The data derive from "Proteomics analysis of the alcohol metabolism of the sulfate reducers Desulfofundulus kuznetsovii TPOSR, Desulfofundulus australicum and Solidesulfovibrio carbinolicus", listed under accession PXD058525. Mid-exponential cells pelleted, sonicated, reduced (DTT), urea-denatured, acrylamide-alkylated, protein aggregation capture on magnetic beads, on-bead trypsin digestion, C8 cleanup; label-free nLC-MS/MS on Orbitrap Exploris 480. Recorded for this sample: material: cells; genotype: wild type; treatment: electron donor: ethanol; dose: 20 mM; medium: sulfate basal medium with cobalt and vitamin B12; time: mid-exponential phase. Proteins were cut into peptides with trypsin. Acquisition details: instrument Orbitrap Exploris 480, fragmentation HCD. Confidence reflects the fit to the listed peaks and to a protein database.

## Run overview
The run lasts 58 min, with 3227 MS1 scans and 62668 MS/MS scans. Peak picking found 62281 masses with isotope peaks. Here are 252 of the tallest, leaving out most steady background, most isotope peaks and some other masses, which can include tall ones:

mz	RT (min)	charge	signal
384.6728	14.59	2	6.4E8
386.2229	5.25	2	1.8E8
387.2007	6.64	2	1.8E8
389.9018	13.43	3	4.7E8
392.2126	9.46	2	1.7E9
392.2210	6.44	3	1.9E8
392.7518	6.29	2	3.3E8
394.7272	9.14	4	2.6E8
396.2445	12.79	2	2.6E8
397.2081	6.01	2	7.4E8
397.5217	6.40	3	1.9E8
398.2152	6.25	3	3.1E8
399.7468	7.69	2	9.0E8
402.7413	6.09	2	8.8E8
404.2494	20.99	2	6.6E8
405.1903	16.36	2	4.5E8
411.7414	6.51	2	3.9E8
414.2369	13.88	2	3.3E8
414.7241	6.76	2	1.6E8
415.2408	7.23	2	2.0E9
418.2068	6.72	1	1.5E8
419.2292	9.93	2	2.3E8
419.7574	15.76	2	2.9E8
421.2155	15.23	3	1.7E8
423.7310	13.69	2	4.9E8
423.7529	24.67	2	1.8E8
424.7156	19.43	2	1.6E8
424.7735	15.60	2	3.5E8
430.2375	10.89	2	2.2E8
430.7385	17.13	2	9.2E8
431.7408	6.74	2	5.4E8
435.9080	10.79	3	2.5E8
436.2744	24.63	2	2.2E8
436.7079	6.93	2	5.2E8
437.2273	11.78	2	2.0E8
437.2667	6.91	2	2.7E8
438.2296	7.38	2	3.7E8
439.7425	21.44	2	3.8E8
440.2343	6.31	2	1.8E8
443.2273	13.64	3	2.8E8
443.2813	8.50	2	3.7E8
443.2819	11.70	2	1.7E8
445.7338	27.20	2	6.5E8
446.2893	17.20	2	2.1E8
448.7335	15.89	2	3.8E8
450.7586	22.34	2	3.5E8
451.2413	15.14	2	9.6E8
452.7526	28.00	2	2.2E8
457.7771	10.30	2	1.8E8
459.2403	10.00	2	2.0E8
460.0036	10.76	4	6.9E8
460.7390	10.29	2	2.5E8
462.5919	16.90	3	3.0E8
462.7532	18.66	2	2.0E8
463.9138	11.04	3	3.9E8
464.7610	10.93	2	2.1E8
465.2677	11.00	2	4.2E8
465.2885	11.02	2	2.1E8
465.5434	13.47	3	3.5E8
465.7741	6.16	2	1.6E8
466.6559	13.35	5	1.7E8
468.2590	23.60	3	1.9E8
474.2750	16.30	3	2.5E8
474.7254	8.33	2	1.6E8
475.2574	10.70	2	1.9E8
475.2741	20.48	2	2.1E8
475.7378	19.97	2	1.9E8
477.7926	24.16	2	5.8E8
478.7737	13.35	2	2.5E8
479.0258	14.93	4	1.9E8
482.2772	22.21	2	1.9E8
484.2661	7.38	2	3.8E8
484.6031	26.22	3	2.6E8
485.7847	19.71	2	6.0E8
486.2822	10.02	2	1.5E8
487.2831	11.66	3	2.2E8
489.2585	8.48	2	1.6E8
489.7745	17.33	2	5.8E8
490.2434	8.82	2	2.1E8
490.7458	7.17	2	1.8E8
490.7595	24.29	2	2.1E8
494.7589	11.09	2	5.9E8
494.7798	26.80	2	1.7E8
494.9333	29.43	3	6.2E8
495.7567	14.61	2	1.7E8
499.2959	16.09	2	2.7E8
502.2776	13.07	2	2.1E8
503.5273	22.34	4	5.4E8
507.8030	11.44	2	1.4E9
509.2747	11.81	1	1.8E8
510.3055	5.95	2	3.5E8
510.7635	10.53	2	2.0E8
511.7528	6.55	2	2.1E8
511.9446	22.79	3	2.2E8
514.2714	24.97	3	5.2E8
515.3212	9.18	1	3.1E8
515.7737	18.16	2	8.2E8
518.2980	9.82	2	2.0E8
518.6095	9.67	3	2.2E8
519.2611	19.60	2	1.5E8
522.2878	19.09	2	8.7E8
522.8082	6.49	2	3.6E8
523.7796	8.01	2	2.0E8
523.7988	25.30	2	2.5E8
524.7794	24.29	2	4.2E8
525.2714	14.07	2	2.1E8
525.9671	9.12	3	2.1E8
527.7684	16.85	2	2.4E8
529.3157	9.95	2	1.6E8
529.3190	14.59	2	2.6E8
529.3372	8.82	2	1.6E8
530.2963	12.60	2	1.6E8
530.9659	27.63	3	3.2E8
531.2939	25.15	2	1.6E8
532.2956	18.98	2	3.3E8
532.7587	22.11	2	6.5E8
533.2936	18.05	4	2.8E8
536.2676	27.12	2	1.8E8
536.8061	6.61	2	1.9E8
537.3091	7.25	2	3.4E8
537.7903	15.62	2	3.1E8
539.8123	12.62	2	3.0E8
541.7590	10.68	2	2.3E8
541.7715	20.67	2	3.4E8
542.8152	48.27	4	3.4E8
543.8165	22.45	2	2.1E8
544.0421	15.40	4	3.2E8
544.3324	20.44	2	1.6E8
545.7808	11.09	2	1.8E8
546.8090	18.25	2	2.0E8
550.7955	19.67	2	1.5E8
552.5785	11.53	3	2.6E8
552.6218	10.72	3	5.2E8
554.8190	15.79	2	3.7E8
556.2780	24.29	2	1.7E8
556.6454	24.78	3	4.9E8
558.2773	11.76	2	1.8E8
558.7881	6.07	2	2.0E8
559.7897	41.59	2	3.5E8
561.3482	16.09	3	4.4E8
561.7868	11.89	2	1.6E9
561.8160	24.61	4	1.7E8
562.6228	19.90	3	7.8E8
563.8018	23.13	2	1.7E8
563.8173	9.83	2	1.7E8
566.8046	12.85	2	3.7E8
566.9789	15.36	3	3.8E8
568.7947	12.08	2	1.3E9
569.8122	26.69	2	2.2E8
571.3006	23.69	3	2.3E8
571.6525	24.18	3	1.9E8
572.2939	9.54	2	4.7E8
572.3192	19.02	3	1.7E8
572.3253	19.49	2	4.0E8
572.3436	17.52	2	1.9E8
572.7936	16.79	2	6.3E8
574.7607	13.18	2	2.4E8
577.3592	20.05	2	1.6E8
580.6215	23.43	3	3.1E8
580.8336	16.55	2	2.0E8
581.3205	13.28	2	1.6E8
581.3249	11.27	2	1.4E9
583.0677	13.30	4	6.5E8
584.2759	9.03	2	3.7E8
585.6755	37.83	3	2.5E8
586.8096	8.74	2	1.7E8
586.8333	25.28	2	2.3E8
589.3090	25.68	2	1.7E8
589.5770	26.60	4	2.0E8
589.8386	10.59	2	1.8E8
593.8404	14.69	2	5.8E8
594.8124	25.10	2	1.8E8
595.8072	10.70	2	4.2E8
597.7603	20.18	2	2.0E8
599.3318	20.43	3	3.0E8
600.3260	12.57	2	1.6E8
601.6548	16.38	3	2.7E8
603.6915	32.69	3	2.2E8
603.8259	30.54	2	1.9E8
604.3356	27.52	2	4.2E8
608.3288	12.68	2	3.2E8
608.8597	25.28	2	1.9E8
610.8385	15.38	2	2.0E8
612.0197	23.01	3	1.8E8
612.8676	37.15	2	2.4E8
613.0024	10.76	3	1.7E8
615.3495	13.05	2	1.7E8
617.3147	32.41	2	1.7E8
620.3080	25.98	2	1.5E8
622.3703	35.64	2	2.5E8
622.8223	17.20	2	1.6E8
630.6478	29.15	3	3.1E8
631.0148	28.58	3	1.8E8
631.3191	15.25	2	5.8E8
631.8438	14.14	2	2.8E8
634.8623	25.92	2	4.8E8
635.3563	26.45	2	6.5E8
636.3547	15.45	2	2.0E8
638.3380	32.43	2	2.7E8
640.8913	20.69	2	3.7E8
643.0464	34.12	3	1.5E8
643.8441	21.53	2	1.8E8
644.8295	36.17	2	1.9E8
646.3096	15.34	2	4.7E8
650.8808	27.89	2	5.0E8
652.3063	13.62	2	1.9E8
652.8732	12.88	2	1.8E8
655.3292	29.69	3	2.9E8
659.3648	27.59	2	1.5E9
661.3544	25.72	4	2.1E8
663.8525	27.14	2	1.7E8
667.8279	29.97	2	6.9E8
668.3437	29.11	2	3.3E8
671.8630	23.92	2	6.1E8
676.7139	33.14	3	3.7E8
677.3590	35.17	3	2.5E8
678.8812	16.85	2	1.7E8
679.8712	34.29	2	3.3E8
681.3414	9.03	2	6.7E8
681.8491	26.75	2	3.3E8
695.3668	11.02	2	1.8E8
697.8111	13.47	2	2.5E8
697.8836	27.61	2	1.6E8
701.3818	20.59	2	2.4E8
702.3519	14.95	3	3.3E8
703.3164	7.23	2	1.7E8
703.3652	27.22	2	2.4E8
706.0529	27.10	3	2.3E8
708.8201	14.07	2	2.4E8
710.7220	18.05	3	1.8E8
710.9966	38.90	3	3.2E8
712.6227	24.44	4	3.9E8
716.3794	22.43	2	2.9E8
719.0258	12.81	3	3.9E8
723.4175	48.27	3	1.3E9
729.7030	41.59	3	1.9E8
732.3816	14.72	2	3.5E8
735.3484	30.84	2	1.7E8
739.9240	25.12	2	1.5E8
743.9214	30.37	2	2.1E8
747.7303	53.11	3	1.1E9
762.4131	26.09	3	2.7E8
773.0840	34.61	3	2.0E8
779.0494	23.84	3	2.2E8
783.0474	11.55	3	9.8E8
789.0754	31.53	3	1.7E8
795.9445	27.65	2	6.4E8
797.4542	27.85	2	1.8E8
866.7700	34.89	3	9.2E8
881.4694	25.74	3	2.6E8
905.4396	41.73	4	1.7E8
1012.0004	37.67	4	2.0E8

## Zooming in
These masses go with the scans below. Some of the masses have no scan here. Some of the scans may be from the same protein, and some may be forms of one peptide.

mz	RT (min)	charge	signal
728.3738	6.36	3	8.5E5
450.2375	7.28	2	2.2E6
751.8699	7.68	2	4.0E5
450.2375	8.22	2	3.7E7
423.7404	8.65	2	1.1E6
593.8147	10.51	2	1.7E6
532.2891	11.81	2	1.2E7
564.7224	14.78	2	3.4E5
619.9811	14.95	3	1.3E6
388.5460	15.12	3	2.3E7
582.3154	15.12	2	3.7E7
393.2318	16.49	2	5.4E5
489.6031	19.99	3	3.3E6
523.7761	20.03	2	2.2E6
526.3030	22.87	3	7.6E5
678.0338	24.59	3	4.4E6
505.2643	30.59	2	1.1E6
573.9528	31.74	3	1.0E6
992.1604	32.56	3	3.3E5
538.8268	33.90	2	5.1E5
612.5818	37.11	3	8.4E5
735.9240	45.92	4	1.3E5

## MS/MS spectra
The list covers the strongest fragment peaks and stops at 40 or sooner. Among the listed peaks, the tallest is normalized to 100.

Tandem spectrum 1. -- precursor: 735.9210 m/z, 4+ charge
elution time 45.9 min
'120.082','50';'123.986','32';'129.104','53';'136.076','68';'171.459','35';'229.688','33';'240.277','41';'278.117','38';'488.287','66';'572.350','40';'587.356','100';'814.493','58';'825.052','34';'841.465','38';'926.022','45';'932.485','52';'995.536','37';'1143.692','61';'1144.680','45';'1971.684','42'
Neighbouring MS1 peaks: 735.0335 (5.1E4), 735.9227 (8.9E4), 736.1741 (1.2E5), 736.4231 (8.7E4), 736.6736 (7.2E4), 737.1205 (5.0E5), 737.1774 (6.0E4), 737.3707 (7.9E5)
Ranking:
#1 VAKDIVSVVGDRELLGQALYNLVGNAVK [60%]
Protein: histidine kinase (C3Y92_09420, A0A4P6I0Z9, Solidesulfovibrio carbinolicus), if the peptide is right
Matched peaks: 129.104 y1-H2O+, 136.076 immonium Y, 488.287 y5+, 587.356 y6+, 814.493 y8+, 926.022 b18++

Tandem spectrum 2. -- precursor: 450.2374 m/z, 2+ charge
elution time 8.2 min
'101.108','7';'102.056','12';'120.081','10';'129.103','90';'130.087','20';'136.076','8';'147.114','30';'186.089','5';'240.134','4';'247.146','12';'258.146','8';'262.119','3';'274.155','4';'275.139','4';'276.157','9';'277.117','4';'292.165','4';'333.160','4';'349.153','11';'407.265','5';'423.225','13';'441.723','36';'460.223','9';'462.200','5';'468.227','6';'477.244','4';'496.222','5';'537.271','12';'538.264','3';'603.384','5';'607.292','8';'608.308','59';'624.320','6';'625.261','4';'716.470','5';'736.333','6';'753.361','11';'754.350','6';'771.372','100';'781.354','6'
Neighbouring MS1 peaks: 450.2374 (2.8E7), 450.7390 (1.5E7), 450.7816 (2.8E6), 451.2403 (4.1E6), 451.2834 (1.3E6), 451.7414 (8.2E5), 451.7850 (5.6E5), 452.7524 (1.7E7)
Ranking:
#1 KYANFEK [99%]
Protein: Large ribosomal subunit protein bL31 (rpmE, A0A4P6HJX7, Solidesulfovibrio carbinolicus)
Matched peaks: 101.108 a1+, 102.056 immonium E, 120.081 immonium F, 129.103 y1-H2O+, 130.087 y1-NH3+, 136.076 immonium Y, 147.114 y1+, 186.089 internal AN, 258.146 y2-H2O+, 262.119 internal NF, 274.155 b2-H2O+, 275.139 b2-NH3+, 276.157 y2+, 277.117 internal FE, 292.165 b2+, 333.160 internal ANF, 349.153 internal YAN, 423.225 y3+, 441.723 precursor-NH3++, 460.223 b4-NH3+, 462.200 internal ANFE, 477.244 b4+, 496.222 internal YANF, 537.271 y4+, 607.292 b5-NH3+, 608.308 y5+, 624.320 b5+, 736.333 b6-NH3+, 753.361 b6+, 754.350 y6-NH3+, 771.372 y6+

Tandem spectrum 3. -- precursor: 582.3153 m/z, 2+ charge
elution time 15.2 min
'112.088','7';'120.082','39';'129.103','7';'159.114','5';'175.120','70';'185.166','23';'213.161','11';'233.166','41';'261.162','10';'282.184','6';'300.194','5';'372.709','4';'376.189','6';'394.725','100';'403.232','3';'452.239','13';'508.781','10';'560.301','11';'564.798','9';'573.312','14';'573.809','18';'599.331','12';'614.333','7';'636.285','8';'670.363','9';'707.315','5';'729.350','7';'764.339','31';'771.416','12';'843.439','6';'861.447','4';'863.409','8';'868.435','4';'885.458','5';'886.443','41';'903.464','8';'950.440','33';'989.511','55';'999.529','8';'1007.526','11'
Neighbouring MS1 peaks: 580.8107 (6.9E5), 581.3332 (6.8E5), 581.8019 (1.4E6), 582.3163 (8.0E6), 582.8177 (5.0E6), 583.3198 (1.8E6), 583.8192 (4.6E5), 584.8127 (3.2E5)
Ranking:
#1 FLDTAGRIDR [99%]
Protein: Large ribosomal subunit protein bL31 (rpmE, A0A4P6HJX7, Solidesulfovibrio carbinolicus)
Matched peaks: 112.088 immonium R-NH3, 120.082 immonium F, 175.120 y1+, 233.166 a2+, 261.162 b2+, 376.189 b3+, 394.725 y7++, 403.232 y3+, 452.239 y8++, 508.781 y9++, 573.312 precursor-H2O++, 573.809 precursor-H2O++ isotope, 599.331 y5-NH3+, 670.363 y6-NH3+, 771.416 y7-NH3+, 885.458 y8-H2O+, 886.443 y8-NH3+, 903.464 y8+, 989.511 b9+, 999.529 y9-NH3+

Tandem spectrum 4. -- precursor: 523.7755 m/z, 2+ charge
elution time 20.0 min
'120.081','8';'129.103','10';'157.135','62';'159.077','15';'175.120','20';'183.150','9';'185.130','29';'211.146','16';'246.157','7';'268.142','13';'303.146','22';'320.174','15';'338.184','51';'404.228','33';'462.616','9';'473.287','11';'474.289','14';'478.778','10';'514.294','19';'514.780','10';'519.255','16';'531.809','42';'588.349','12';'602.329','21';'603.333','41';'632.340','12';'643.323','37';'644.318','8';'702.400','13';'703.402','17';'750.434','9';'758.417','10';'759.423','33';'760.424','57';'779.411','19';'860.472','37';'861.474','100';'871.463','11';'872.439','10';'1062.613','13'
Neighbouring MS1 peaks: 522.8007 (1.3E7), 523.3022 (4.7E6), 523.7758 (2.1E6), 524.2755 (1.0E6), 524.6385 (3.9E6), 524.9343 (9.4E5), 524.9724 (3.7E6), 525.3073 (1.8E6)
Ranking:
#1 (pyro)-QRFLDTAGR [99%]
Protein: Large ribosomal subunit protein bL31 (rpmE, A0A4P6HJX7, Solidesulfovibrio carbinolicus)
Matched peaks: 120.081 immonium F, 175.120 y1+, 268.142 b2+, 404.228 y4+, 519.255 y5+, 632.340 y6+, 643.323 b5+, 779.411 y7+, 872.439 b8+

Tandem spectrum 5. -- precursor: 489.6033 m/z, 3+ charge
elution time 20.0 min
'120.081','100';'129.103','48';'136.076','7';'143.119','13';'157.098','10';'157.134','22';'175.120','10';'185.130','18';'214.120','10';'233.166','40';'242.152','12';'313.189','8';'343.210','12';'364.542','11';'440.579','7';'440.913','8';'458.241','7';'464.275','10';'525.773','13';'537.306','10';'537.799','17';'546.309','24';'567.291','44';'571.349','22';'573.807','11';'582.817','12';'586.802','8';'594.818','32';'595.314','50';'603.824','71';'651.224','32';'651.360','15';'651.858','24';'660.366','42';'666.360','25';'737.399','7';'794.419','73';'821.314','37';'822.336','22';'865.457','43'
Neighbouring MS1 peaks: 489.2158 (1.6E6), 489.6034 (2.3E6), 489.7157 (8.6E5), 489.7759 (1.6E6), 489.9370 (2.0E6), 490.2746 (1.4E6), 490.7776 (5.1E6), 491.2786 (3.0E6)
Compared with scan 3, this peptide measures about 303.17 Da heavier. Recurring here: that scan's y1+. Shifted by that mass, divided by the ion's charge: scan 3's y7++ to 546.309 (y9++ here), y8++ to 603.824 (y10++ here), y9++ to 660.366 (y11++ here).
Ranking:
#1 FLDTAGRIDRFR [90%]
Protein: Large ribosomal subunit protein bL31 (rpmE, A0A4P6HJX7, Solidesulfovibrio carbinolicus)
Matched peaks: 120.081 immonium F, 175.120 y1+, 233.166 a2+, 364.542 y9+++, 440.579 y11+++, 440.913 y11+++ isotope, 537.306 y9-H2O++, 537.799 y9-NH3++, 546.309 y9++, 594.818 y10-H2O++, 595.314 y10-NH3++, 603.824 y10++, 651.360 y11-H2O++, 651.858 y11-NH3++, 660.366 y11++
Looks chimeric with: IAGAVGFSTR (2+), giving 185.130 b2+, 242.152 b3+, 313.189 b4+, 567.291 y5+, 666.360 y6+, 737.399 y7+, 794.419 y8+, 865.457 y9+

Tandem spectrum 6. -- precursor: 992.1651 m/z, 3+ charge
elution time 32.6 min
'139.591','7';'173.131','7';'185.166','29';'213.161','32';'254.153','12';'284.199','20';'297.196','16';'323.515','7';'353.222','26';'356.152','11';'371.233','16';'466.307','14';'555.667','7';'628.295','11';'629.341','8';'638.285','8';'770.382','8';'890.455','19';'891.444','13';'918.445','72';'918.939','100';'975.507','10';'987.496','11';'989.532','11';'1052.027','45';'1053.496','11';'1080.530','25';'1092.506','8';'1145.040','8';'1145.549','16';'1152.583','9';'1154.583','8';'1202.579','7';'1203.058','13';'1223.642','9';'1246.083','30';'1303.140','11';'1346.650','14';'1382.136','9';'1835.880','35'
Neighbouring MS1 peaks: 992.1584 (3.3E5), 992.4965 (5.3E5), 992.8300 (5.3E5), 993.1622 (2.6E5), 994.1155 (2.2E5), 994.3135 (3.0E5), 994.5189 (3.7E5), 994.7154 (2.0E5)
Ranking:
#1 VLASISDEGPGIPEEEQAYVFNKYYR [99%]
Protein: histidine kinase (C3Y92_09420, A0A4P6I0Z9, Solidesulfovibrio carbinolicus)
Matched peaks: 185.166 a2+, 213.161 b2+, 284.199 b3+, 353.222 b4-H2O+, 371.233 b4+, 466.307 b5-H2O+, 629.341 y4+, 890.455 y6+, 918.445 y14++, 918.939 y14++ isotope, 989.532 y7+, 1052.027 y17++, 1080.530 y18++, 1145.040 y19++, 1145.549 y19++ isotope, 1152.583 y8+, 1202.579 y20++, 1223.642 y9+, 1246.083 y21++, 1835.880 y14+

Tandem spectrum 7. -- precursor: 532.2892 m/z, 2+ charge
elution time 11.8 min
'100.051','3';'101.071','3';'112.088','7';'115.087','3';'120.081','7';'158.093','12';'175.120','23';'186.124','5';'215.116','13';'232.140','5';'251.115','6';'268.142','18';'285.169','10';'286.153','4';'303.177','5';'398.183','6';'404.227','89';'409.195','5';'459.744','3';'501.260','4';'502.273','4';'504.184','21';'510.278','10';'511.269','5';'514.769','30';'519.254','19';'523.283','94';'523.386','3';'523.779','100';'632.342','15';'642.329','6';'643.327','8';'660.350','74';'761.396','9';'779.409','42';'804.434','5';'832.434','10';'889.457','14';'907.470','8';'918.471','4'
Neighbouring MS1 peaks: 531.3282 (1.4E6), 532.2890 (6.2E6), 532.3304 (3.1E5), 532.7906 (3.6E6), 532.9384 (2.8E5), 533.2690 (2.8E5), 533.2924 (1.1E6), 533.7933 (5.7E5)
Relative to scan 4, this peptide measures about 17.03 Da heavier. Shared peaks include scan 4's y1+, y4+, y5+, y6+ and y7+. Moved by the same mass: that scan's b2+ to 285.169, b5+ to 660.350, b8+ to 889.457.
Ranking:
#1 QRFLDTAGR [99%]
Protein: Large ribosomal subunit protein bL31 (rpmE, A0A4P6HJX7, Solidesulfovibrio carbinolicus)
Matched peaks: 101.071 a1+, 112.088 immonium R-NH3, 120.081 immonium F, 158.093 y1-NH3+, 175.120 y1+, 215.116 y2-NH3+, 232.140 y2+, 268.142 b2-NH3+, 285.169 b2+, 286.153 y3-NH3+, 303.177 y3+, 404.227 y4+, 459.744 y8-NH3++, 519.254 y5+, 523.283 precursor-H2O++, 523.779 precursor-NH3++, 632.342 y6+, 643.327 b5-NH3+, 660.350 b5+, 761.396 b6+, 779.409 y7+, 832.434 b7+, 889.457 b8+

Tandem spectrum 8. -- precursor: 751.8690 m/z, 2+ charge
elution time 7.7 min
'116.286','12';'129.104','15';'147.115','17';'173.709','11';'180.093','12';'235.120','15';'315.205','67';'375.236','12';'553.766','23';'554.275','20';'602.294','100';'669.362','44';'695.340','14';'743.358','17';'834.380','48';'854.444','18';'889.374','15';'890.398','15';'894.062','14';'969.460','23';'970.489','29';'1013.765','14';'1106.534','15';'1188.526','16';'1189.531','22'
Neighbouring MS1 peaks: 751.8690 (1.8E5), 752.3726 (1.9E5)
Ranking:
#1 LGEPHDGQPQEPAK [99%]
Protein: Chemotaxis protein MotB (C3Y92_13475, A0A4P6HS56, Solidesulfovibrio carbinolicus)
Matched peaks: 129.104 y1-H2O+, 147.115 y1+, 235.120 internal PH, 315.205 y3+, 553.766 y10++, 602.294 y11++, 669.362 y6+, 743.358 precursor-NH3++, 834.380 b8+, 854.444 y8+, 969.460 y9+, 1106.534 y10+, 1188.526 b11+, 1189.531 b11+ isotope

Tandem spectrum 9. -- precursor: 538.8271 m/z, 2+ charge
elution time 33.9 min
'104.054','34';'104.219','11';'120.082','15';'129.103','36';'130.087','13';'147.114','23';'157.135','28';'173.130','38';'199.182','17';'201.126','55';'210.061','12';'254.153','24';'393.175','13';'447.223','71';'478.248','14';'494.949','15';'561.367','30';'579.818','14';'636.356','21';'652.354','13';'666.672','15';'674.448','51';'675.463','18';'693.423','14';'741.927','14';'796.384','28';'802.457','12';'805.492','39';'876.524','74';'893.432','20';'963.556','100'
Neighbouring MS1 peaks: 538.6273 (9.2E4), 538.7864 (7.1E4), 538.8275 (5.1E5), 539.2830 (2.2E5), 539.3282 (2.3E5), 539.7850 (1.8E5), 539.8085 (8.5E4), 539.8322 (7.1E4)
Ranking:
#1 ISAMLTSLLK [99%]
Protein: histidine kinase (C3Y92_09420, A0A4P6I0Z9, Solidesulfovibrio carbinolicus)
Matched peaks: 104.054 immonium M, 129.103 y1-H2O+, 130.087 y1-NH3+, 147.114 y1+, 173.130 a2+, 201.126 b2+, 254.153 b3-H2O+, 561.367 y5+, 674.448 y6+, 805.492 y7+, 876.524 y8+, 963.556 y9+

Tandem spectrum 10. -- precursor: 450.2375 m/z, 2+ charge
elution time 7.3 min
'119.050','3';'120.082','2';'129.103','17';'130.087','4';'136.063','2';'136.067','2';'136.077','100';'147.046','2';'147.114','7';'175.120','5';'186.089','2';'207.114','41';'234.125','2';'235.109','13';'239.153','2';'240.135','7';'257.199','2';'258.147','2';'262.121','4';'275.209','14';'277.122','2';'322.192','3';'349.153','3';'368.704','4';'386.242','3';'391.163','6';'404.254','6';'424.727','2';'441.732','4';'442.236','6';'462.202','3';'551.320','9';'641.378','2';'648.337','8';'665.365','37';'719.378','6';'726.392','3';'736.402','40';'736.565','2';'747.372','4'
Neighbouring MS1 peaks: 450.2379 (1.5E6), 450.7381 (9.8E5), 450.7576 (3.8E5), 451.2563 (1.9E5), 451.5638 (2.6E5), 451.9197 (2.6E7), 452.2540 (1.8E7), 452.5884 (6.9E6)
Ranking:
#1 YANFEKK [99%]
Protein: Large ribosomal subunit protein bL31 (rpmE, A0A4P6HJX7, Solidesulfovibrio carbinolicus)
Matched peaks: 120.082 immonium F, 129.103 y1-H2O+, 130.087 y1-NH3+, 136.077 immonium Y, 147.114 y1+, 186.089 internal AN, 207.114 a2+, 234.125 internal NF-CO, 235.109 b2+, 240.135 internal EK-H2O, 257.199 y2-H2O+, 258.147 internal EK, 262.121 internal NF, 275.209 y2+, 277.122 internal FE, 349.153 b3+, 368.704 y6++, 386.242 y3-H2O+, 391.163 internal NFE, 404.254 y3+, 462.202 internal ANFE, 551.320 y4+, 648.337 y5-NH3+, 665.365 y5+, 719.378 y6-NH3+, 736.402 y6+

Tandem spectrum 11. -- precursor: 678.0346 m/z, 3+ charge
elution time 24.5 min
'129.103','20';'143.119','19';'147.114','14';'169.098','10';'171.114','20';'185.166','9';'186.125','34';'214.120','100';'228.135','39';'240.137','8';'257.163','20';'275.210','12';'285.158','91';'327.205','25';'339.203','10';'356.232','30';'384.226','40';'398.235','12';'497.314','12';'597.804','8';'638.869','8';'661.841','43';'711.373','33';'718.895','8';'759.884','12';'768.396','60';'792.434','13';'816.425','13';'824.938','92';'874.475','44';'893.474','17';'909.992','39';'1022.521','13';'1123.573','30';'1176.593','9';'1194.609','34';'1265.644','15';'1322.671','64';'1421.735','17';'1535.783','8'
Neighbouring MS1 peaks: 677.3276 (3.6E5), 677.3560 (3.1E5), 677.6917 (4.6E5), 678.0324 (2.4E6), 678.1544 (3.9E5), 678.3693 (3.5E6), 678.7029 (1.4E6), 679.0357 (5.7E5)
Ranking: none found

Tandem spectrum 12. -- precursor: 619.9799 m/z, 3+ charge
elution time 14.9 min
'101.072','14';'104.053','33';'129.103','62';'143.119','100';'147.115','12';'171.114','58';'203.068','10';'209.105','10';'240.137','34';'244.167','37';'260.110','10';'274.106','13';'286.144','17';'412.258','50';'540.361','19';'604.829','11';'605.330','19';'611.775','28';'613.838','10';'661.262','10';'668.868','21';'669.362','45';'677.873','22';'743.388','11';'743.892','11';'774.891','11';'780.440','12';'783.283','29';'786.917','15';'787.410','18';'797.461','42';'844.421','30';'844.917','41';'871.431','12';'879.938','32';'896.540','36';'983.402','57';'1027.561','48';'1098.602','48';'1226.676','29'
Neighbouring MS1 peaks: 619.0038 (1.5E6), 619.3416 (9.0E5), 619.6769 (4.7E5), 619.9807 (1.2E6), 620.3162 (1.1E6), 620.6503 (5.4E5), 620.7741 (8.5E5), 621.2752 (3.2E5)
Ranking:
#1 VADSMQQAMVQEKPAPK [99%]
Protein: Chemotaxis protein MotB (C3Y92_13475, A0A4P6HS56, Solidesulfovibrio carbinolicus)
Matched peaks: 101.072 immonium Q, 104.053 immonium M, 129.103 y1-H2O+, 143.119 a2+, 147.115 y1+, 171.114 b2+, 203.068 internal DS, 244.167 y2+, 260.110 internal MQ, 274.106 internal ADS, 286.144 b3+, 412.258 y4+, 540.361 y5+, 604.829 y11-H2O++, 605.330 y11-NH3++, 613.838 y11++, 668.868 y12-H2O++, 669.362 y12-NH3++, 677.873 y12++, 743.388 y13++, 743.892 y13++ isotope, 780.440 y7-NH3+, 786.917 y14++, 797.461 y7+, 844.421 y15++, 844.917 y15++ isotope, 871.431 y16-NH3++, 879.938 y16++, 896.540 y8+, 1027.561 y9+, 1098.602 y10+, 1226.676 y11+

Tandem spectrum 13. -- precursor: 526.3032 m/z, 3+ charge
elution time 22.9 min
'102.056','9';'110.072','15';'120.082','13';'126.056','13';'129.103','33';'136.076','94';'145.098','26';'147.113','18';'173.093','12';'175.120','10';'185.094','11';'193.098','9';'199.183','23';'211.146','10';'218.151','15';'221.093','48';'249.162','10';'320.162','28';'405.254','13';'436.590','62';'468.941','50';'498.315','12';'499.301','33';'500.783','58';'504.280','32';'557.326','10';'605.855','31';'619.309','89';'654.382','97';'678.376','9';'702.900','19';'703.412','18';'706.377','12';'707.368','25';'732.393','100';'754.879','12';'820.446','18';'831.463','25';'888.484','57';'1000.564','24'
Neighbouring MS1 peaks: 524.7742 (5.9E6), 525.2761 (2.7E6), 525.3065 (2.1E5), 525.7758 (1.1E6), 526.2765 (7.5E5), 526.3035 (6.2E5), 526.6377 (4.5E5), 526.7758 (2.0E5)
Ranking:
#1 TAPPPLPFEKPQVR [99%]
Protein: Chemotaxis protein MotB (C3Y92_13475, A0A4P6HS56, Solidesulfovibrio carbinolicus)
Matched peaks: 102.056 immonium E, 120.082 immonium F, 145.098 a2+, 173.093 b2+, 175.120 y1+, 405.254 internal PPPL, 436.590 y11+++, 468.941 y12+++, 499.301 y4+, 500.783 y8++, 557.326 y9++, 605.855 y10++, 654.382 y11++, 702.900 y12++, 1000.564 y8+
Looks chimeric with: YGVLDVETR (2+), giving 221.093 b2+, 320.162 b3+, 504.280 y4+, 619.309 y5+, 732.393 y6+, 831.463 y7+, 888.484 y8+

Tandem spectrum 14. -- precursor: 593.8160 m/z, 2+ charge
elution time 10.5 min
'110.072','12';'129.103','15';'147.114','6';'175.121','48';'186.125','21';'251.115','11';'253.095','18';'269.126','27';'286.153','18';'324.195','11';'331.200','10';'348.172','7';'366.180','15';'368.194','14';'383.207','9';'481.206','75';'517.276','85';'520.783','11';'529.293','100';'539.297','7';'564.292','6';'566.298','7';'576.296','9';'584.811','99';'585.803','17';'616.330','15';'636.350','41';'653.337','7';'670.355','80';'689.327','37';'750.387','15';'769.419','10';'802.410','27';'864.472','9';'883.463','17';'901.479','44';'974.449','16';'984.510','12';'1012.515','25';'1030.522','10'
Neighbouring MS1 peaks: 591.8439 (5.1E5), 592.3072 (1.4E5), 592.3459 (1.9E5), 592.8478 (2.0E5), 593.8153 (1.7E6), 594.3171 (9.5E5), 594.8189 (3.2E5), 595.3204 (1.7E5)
Ranking:
#1 ERVLGDVNER [99%]
Protein: histidine kinase (C3Y92_09420, A0A4P6I0Z9, Solidesulfovibrio carbinolicus)
Matched peaks: 175.121 y1+, 269.126 b2-NH3+, 286.153 b2+, 368.194 b3-NH3+, 517.276 y4+, 520.783 y9-NH3++, 529.293 y9++, 584.811 precursor-H2O++, 653.337 b6-NH3+, 670.355 b6+, 689.327 y6+, 769.419 b7+, 802.410 y7+, 883.463 b8+, 901.479 y8+, 984.510 a9+, 1012.515 b9+

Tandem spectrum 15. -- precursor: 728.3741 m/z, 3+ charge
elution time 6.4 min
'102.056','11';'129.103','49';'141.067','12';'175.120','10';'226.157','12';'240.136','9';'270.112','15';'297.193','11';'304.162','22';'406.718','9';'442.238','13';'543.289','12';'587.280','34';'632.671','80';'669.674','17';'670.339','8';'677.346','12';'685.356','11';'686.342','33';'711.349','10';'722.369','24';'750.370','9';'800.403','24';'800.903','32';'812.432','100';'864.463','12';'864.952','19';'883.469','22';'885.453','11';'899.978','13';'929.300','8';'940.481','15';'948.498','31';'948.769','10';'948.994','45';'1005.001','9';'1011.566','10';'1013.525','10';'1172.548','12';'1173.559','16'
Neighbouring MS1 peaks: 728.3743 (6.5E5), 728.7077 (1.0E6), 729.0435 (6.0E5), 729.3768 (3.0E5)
Ranking:
#1 GTEPAKTDATAEKAPKPGEER [99%]
Protein: Chemotaxis protein MotB (C3Y92_13475, A0A4P6HS56, Solidesulfovibrio carbinolicus)
Matched peaks: 102.056 immonium E, 141.067 b2-H2O+, 175.120 y1+, 226.157 internal PK, 270.112 b3-H2O+, 297.193 internal PAK, 304.162 y2+, 406.718 y7++, 442.238 y8++, 587.280 y5+, 632.671 y18+++, 677.346 b14-H2O++, 685.356 b7+, 686.342 b14++, 722.369 precursor-H2O+++, 800.403 y15++, 800.903 y15++ isotope, 812.432 y7+, 864.463 y16++, 883.469 y8+, 899.978 y17++, 940.481 b19++, 948.498 y18++, 948.994 y18++ isotope, 1005.001 b20++, 1011.566 y9+, 1172.548 b12+, 1173.559 b12+ isotope

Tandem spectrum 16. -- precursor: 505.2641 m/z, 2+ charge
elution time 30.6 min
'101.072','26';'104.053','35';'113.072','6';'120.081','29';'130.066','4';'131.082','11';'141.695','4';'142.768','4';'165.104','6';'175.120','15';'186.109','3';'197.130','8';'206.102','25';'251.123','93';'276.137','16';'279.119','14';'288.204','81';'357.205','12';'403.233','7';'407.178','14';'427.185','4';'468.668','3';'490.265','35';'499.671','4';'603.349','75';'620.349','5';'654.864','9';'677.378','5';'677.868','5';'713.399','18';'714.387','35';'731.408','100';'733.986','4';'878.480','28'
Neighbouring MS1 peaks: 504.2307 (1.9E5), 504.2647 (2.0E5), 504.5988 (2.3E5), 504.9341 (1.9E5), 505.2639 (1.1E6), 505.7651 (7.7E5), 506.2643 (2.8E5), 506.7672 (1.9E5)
Ranking:
#1 MFQLSDLR [99%]
Protein: Chemotaxis protein MotB (C3Y92_13475, A0A4P6HS56, Solidesulfovibrio carbinolicus)
Matched peaks: 101.072 immonium Q, 104.053 immonium M, 120.081 immonium F, 175.120 y1+, 251.123 a2+, 276.137 internal FQ, 279.119 b2+, 288.204 y2+, 357.205 y6-H2O++, 403.233 y3+, 407.178 b3+, 490.265 y4+, 603.349 y5+, 713.399 y6-H2O+, 714.387 y6-NH3+, 731.408 y6+, 878.480 y7+

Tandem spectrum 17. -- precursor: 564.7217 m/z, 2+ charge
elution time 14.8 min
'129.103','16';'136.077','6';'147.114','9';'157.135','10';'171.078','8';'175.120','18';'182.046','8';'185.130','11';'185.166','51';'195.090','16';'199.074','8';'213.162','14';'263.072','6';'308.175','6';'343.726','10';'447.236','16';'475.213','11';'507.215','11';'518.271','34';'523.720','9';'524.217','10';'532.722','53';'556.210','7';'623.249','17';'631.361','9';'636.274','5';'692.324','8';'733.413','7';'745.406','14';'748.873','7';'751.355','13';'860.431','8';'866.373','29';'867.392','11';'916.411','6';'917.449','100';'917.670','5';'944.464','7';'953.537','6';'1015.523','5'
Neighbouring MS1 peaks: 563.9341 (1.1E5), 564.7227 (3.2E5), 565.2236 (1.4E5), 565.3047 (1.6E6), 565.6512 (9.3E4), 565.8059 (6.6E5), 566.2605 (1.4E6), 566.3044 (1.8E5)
Ranking: unidentified

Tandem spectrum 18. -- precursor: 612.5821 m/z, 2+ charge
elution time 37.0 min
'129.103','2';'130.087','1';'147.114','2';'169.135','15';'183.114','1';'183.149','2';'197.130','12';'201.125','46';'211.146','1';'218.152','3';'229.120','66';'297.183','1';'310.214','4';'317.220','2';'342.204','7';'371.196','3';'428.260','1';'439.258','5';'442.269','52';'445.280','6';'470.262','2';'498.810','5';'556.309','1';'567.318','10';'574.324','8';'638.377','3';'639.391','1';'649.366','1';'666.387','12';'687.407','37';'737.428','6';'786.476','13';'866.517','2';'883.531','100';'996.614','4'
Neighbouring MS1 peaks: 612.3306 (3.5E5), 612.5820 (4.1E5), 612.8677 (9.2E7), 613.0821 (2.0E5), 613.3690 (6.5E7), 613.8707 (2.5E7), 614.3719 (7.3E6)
Ranking: no confident match
A peptide near this m/z would explain some peaks: DLLPVLEQVAK (2+), giving 147.114 y1+, 218.152 y2+, 229.120 b2+, 317.220 y3+, 342.204 b3+, 439.258 b4+, 445.280 y4+, 687.407 y6+, 786.476 y7+, 883.531 y8+, 996.614 y9+

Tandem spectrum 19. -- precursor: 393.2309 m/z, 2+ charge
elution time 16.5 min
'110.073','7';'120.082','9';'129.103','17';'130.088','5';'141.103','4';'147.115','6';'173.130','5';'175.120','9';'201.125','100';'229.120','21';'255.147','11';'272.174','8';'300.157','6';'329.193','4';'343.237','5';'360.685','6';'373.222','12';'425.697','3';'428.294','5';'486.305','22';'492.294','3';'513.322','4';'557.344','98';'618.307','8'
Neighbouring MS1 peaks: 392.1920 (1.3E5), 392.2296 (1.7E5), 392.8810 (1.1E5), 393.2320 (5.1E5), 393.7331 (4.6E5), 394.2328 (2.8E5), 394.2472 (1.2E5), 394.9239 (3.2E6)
Ranking:
#1 DIALTPR [99%]
Protein: histidine kinase (C3Y92_09420, A0A4P6I0Z9, Solidesulfovibrio carbinolicus)
Matched peaks: 175.120 y1+, 201.125 a2+, 229.120 b2+, 255.147 y2-NH3+, 272.174 y2+, 300.157 b3+, 373.222 y3+, 486.305 y4+, 557.344 y5+

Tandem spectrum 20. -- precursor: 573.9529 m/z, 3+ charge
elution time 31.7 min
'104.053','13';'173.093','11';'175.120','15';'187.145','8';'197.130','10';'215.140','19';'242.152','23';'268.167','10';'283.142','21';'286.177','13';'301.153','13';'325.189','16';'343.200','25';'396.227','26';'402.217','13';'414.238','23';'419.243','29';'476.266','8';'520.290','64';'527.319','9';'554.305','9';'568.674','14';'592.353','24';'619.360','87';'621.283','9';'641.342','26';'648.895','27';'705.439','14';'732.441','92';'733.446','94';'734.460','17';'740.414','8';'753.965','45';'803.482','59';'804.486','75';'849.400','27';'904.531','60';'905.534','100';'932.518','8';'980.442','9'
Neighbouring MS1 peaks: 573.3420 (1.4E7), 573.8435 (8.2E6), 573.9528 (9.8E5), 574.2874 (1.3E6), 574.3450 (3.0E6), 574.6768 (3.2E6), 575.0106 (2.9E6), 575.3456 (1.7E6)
Ranking:
#1 MRADFIDMVSHEIR [90%]
Protein: histidine kinase (C3Y92_09420, A0A4P6I0Z9, Solidesulfovibrio carbinolicus)
Matched peaks: 104.053 immonium M, 175.120 y1+, 554.305 y4+, 621.283 b5+, 641.342 y5+, 740.414 y6+, 849.400 b7+, 980.442 b8+
Looks chimeric with: GAITALVTPFR (2+), giving 242.152 b3+, 343.200 b4+, 414.238 b5+, 419.243 y3+, 520.290 y4+, 527.319 b6+, 619.360 y5+, 803.482 y7+, 904.531 y8+

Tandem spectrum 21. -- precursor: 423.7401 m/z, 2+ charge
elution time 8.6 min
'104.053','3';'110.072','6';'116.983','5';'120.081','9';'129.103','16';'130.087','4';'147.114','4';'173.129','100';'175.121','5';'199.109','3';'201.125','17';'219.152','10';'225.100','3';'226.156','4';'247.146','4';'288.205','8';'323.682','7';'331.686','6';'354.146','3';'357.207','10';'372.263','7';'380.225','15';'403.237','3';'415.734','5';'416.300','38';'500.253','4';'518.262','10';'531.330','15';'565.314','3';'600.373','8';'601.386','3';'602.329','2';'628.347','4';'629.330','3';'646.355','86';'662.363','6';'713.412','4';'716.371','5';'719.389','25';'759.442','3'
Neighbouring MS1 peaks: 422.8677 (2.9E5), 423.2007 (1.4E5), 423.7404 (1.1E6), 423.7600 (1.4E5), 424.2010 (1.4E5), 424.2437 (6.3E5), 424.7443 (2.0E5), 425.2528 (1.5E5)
Ranking:
#1 SLDDIRK [85%]
Protein: Chemotaxis protein MotB (C3Y92_13475, A0A4P6HS56, Solidesulfovibrio carbinolicus)
Matched peaks: 129.103 y1-H2O+, 130.087 y1-NH3+, 147.114 y1+, 173.129 a2+, 201.125 b2+, 323.682 y5++, 380.225 y6++, 416.300 y3+, 500.253 internal DDIR, 531.330 y4+, 628.347 y5-H2O+, 629.330 y5-NH3+, 646.355 y5+, 759.442 y6+

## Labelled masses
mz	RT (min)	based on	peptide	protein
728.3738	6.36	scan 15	GTEPAKTDATAEKAPKPGEER	Chemotaxis protein MotB (A0A4P6HS56)
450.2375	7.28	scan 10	YANFEKK	rpmE
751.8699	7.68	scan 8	LGEPHDGQPQEPAK	Chemotaxis protein MotB (A0A4P6HS56)
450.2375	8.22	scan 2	KYANFEK	rpmE
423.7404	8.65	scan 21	SLDDIRK	Chemotaxis protein MotB (A0A4P6HS56)
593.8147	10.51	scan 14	ERVLGDVNER	histidine kinase (A0A4P6I0Z9)
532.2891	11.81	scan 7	QRFLDTAGR	rpmE
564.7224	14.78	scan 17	unassigned	-
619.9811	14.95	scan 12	VADSMQQAMVQEKPAPK	Chemotaxis protein MotB (A0A4P6HS56)
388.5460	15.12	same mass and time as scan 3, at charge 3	FLDTAGRIDR	rpmE
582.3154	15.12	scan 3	FLDTAGRIDR	rpmE
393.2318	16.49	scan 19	DIALTPR	histidine kinase (A0A4P6I0Z9)
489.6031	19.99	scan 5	FLDTAGRIDRFR	rpmE
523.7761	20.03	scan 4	(pyro)-QRFLDTAGR	rpmE
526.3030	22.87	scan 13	TAPPPLPFEKPQVR	Chemotaxis protein MotB (A0A4P6HS56)
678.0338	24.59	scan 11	unassigned	-
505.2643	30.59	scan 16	MFQLSDLR	Chemotaxis protein MotB (A0A4P6HS56)
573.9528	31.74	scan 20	MRADFIDMVSHEIR	histidine kinase (A0A4P6I0Z9)
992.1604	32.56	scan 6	VLASISDEGPGIPEEEQAYVFNKYYR	histidine kinase (A0A4P6I0Z9)
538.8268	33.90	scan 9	ISAMLTSLLK	histidine kinase (A0A4P6I0Z9)
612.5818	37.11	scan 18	unassigned	-
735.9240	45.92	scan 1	VAKDIVSVVGDRELLGQALYNLVGNAVK (uncertain)	histidine kinase (A0A4P6I0Z9), if the peptide is right

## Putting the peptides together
- Scans 2, 3, 4, 5, 7 and 10: 5 peptides of Large ribosomal subunit protein bL31 (rpmE, A0A4P6HJX7, Solidesulfovibrio carbinolicus). These scans cover residues 48-61 and 63-70 of its 71 residues.
- Scans 6, 9, 14, 19 and 20: 5 peptides of histidine kinase (C3Y92_09420, A0A4P6I0Z9, Solidesulfovibrio carbinolicus). These scans cover residues 254-267, 282-291, 306-315, 352-358 and 407-432 of its 484 residues. Scan 1 may belong here too.
- Scans 8, 12, 13, 15, 16 and 21: 6 peptides of Chemotaxis protein MotB (C3Y92_13475, A0A4P6HS56, Solidesulfovibrio carbinolicus). These scans cover residues 1-8, 50-66, 79-92, 123-136, 161-181 and 188-194 of its 337 residues.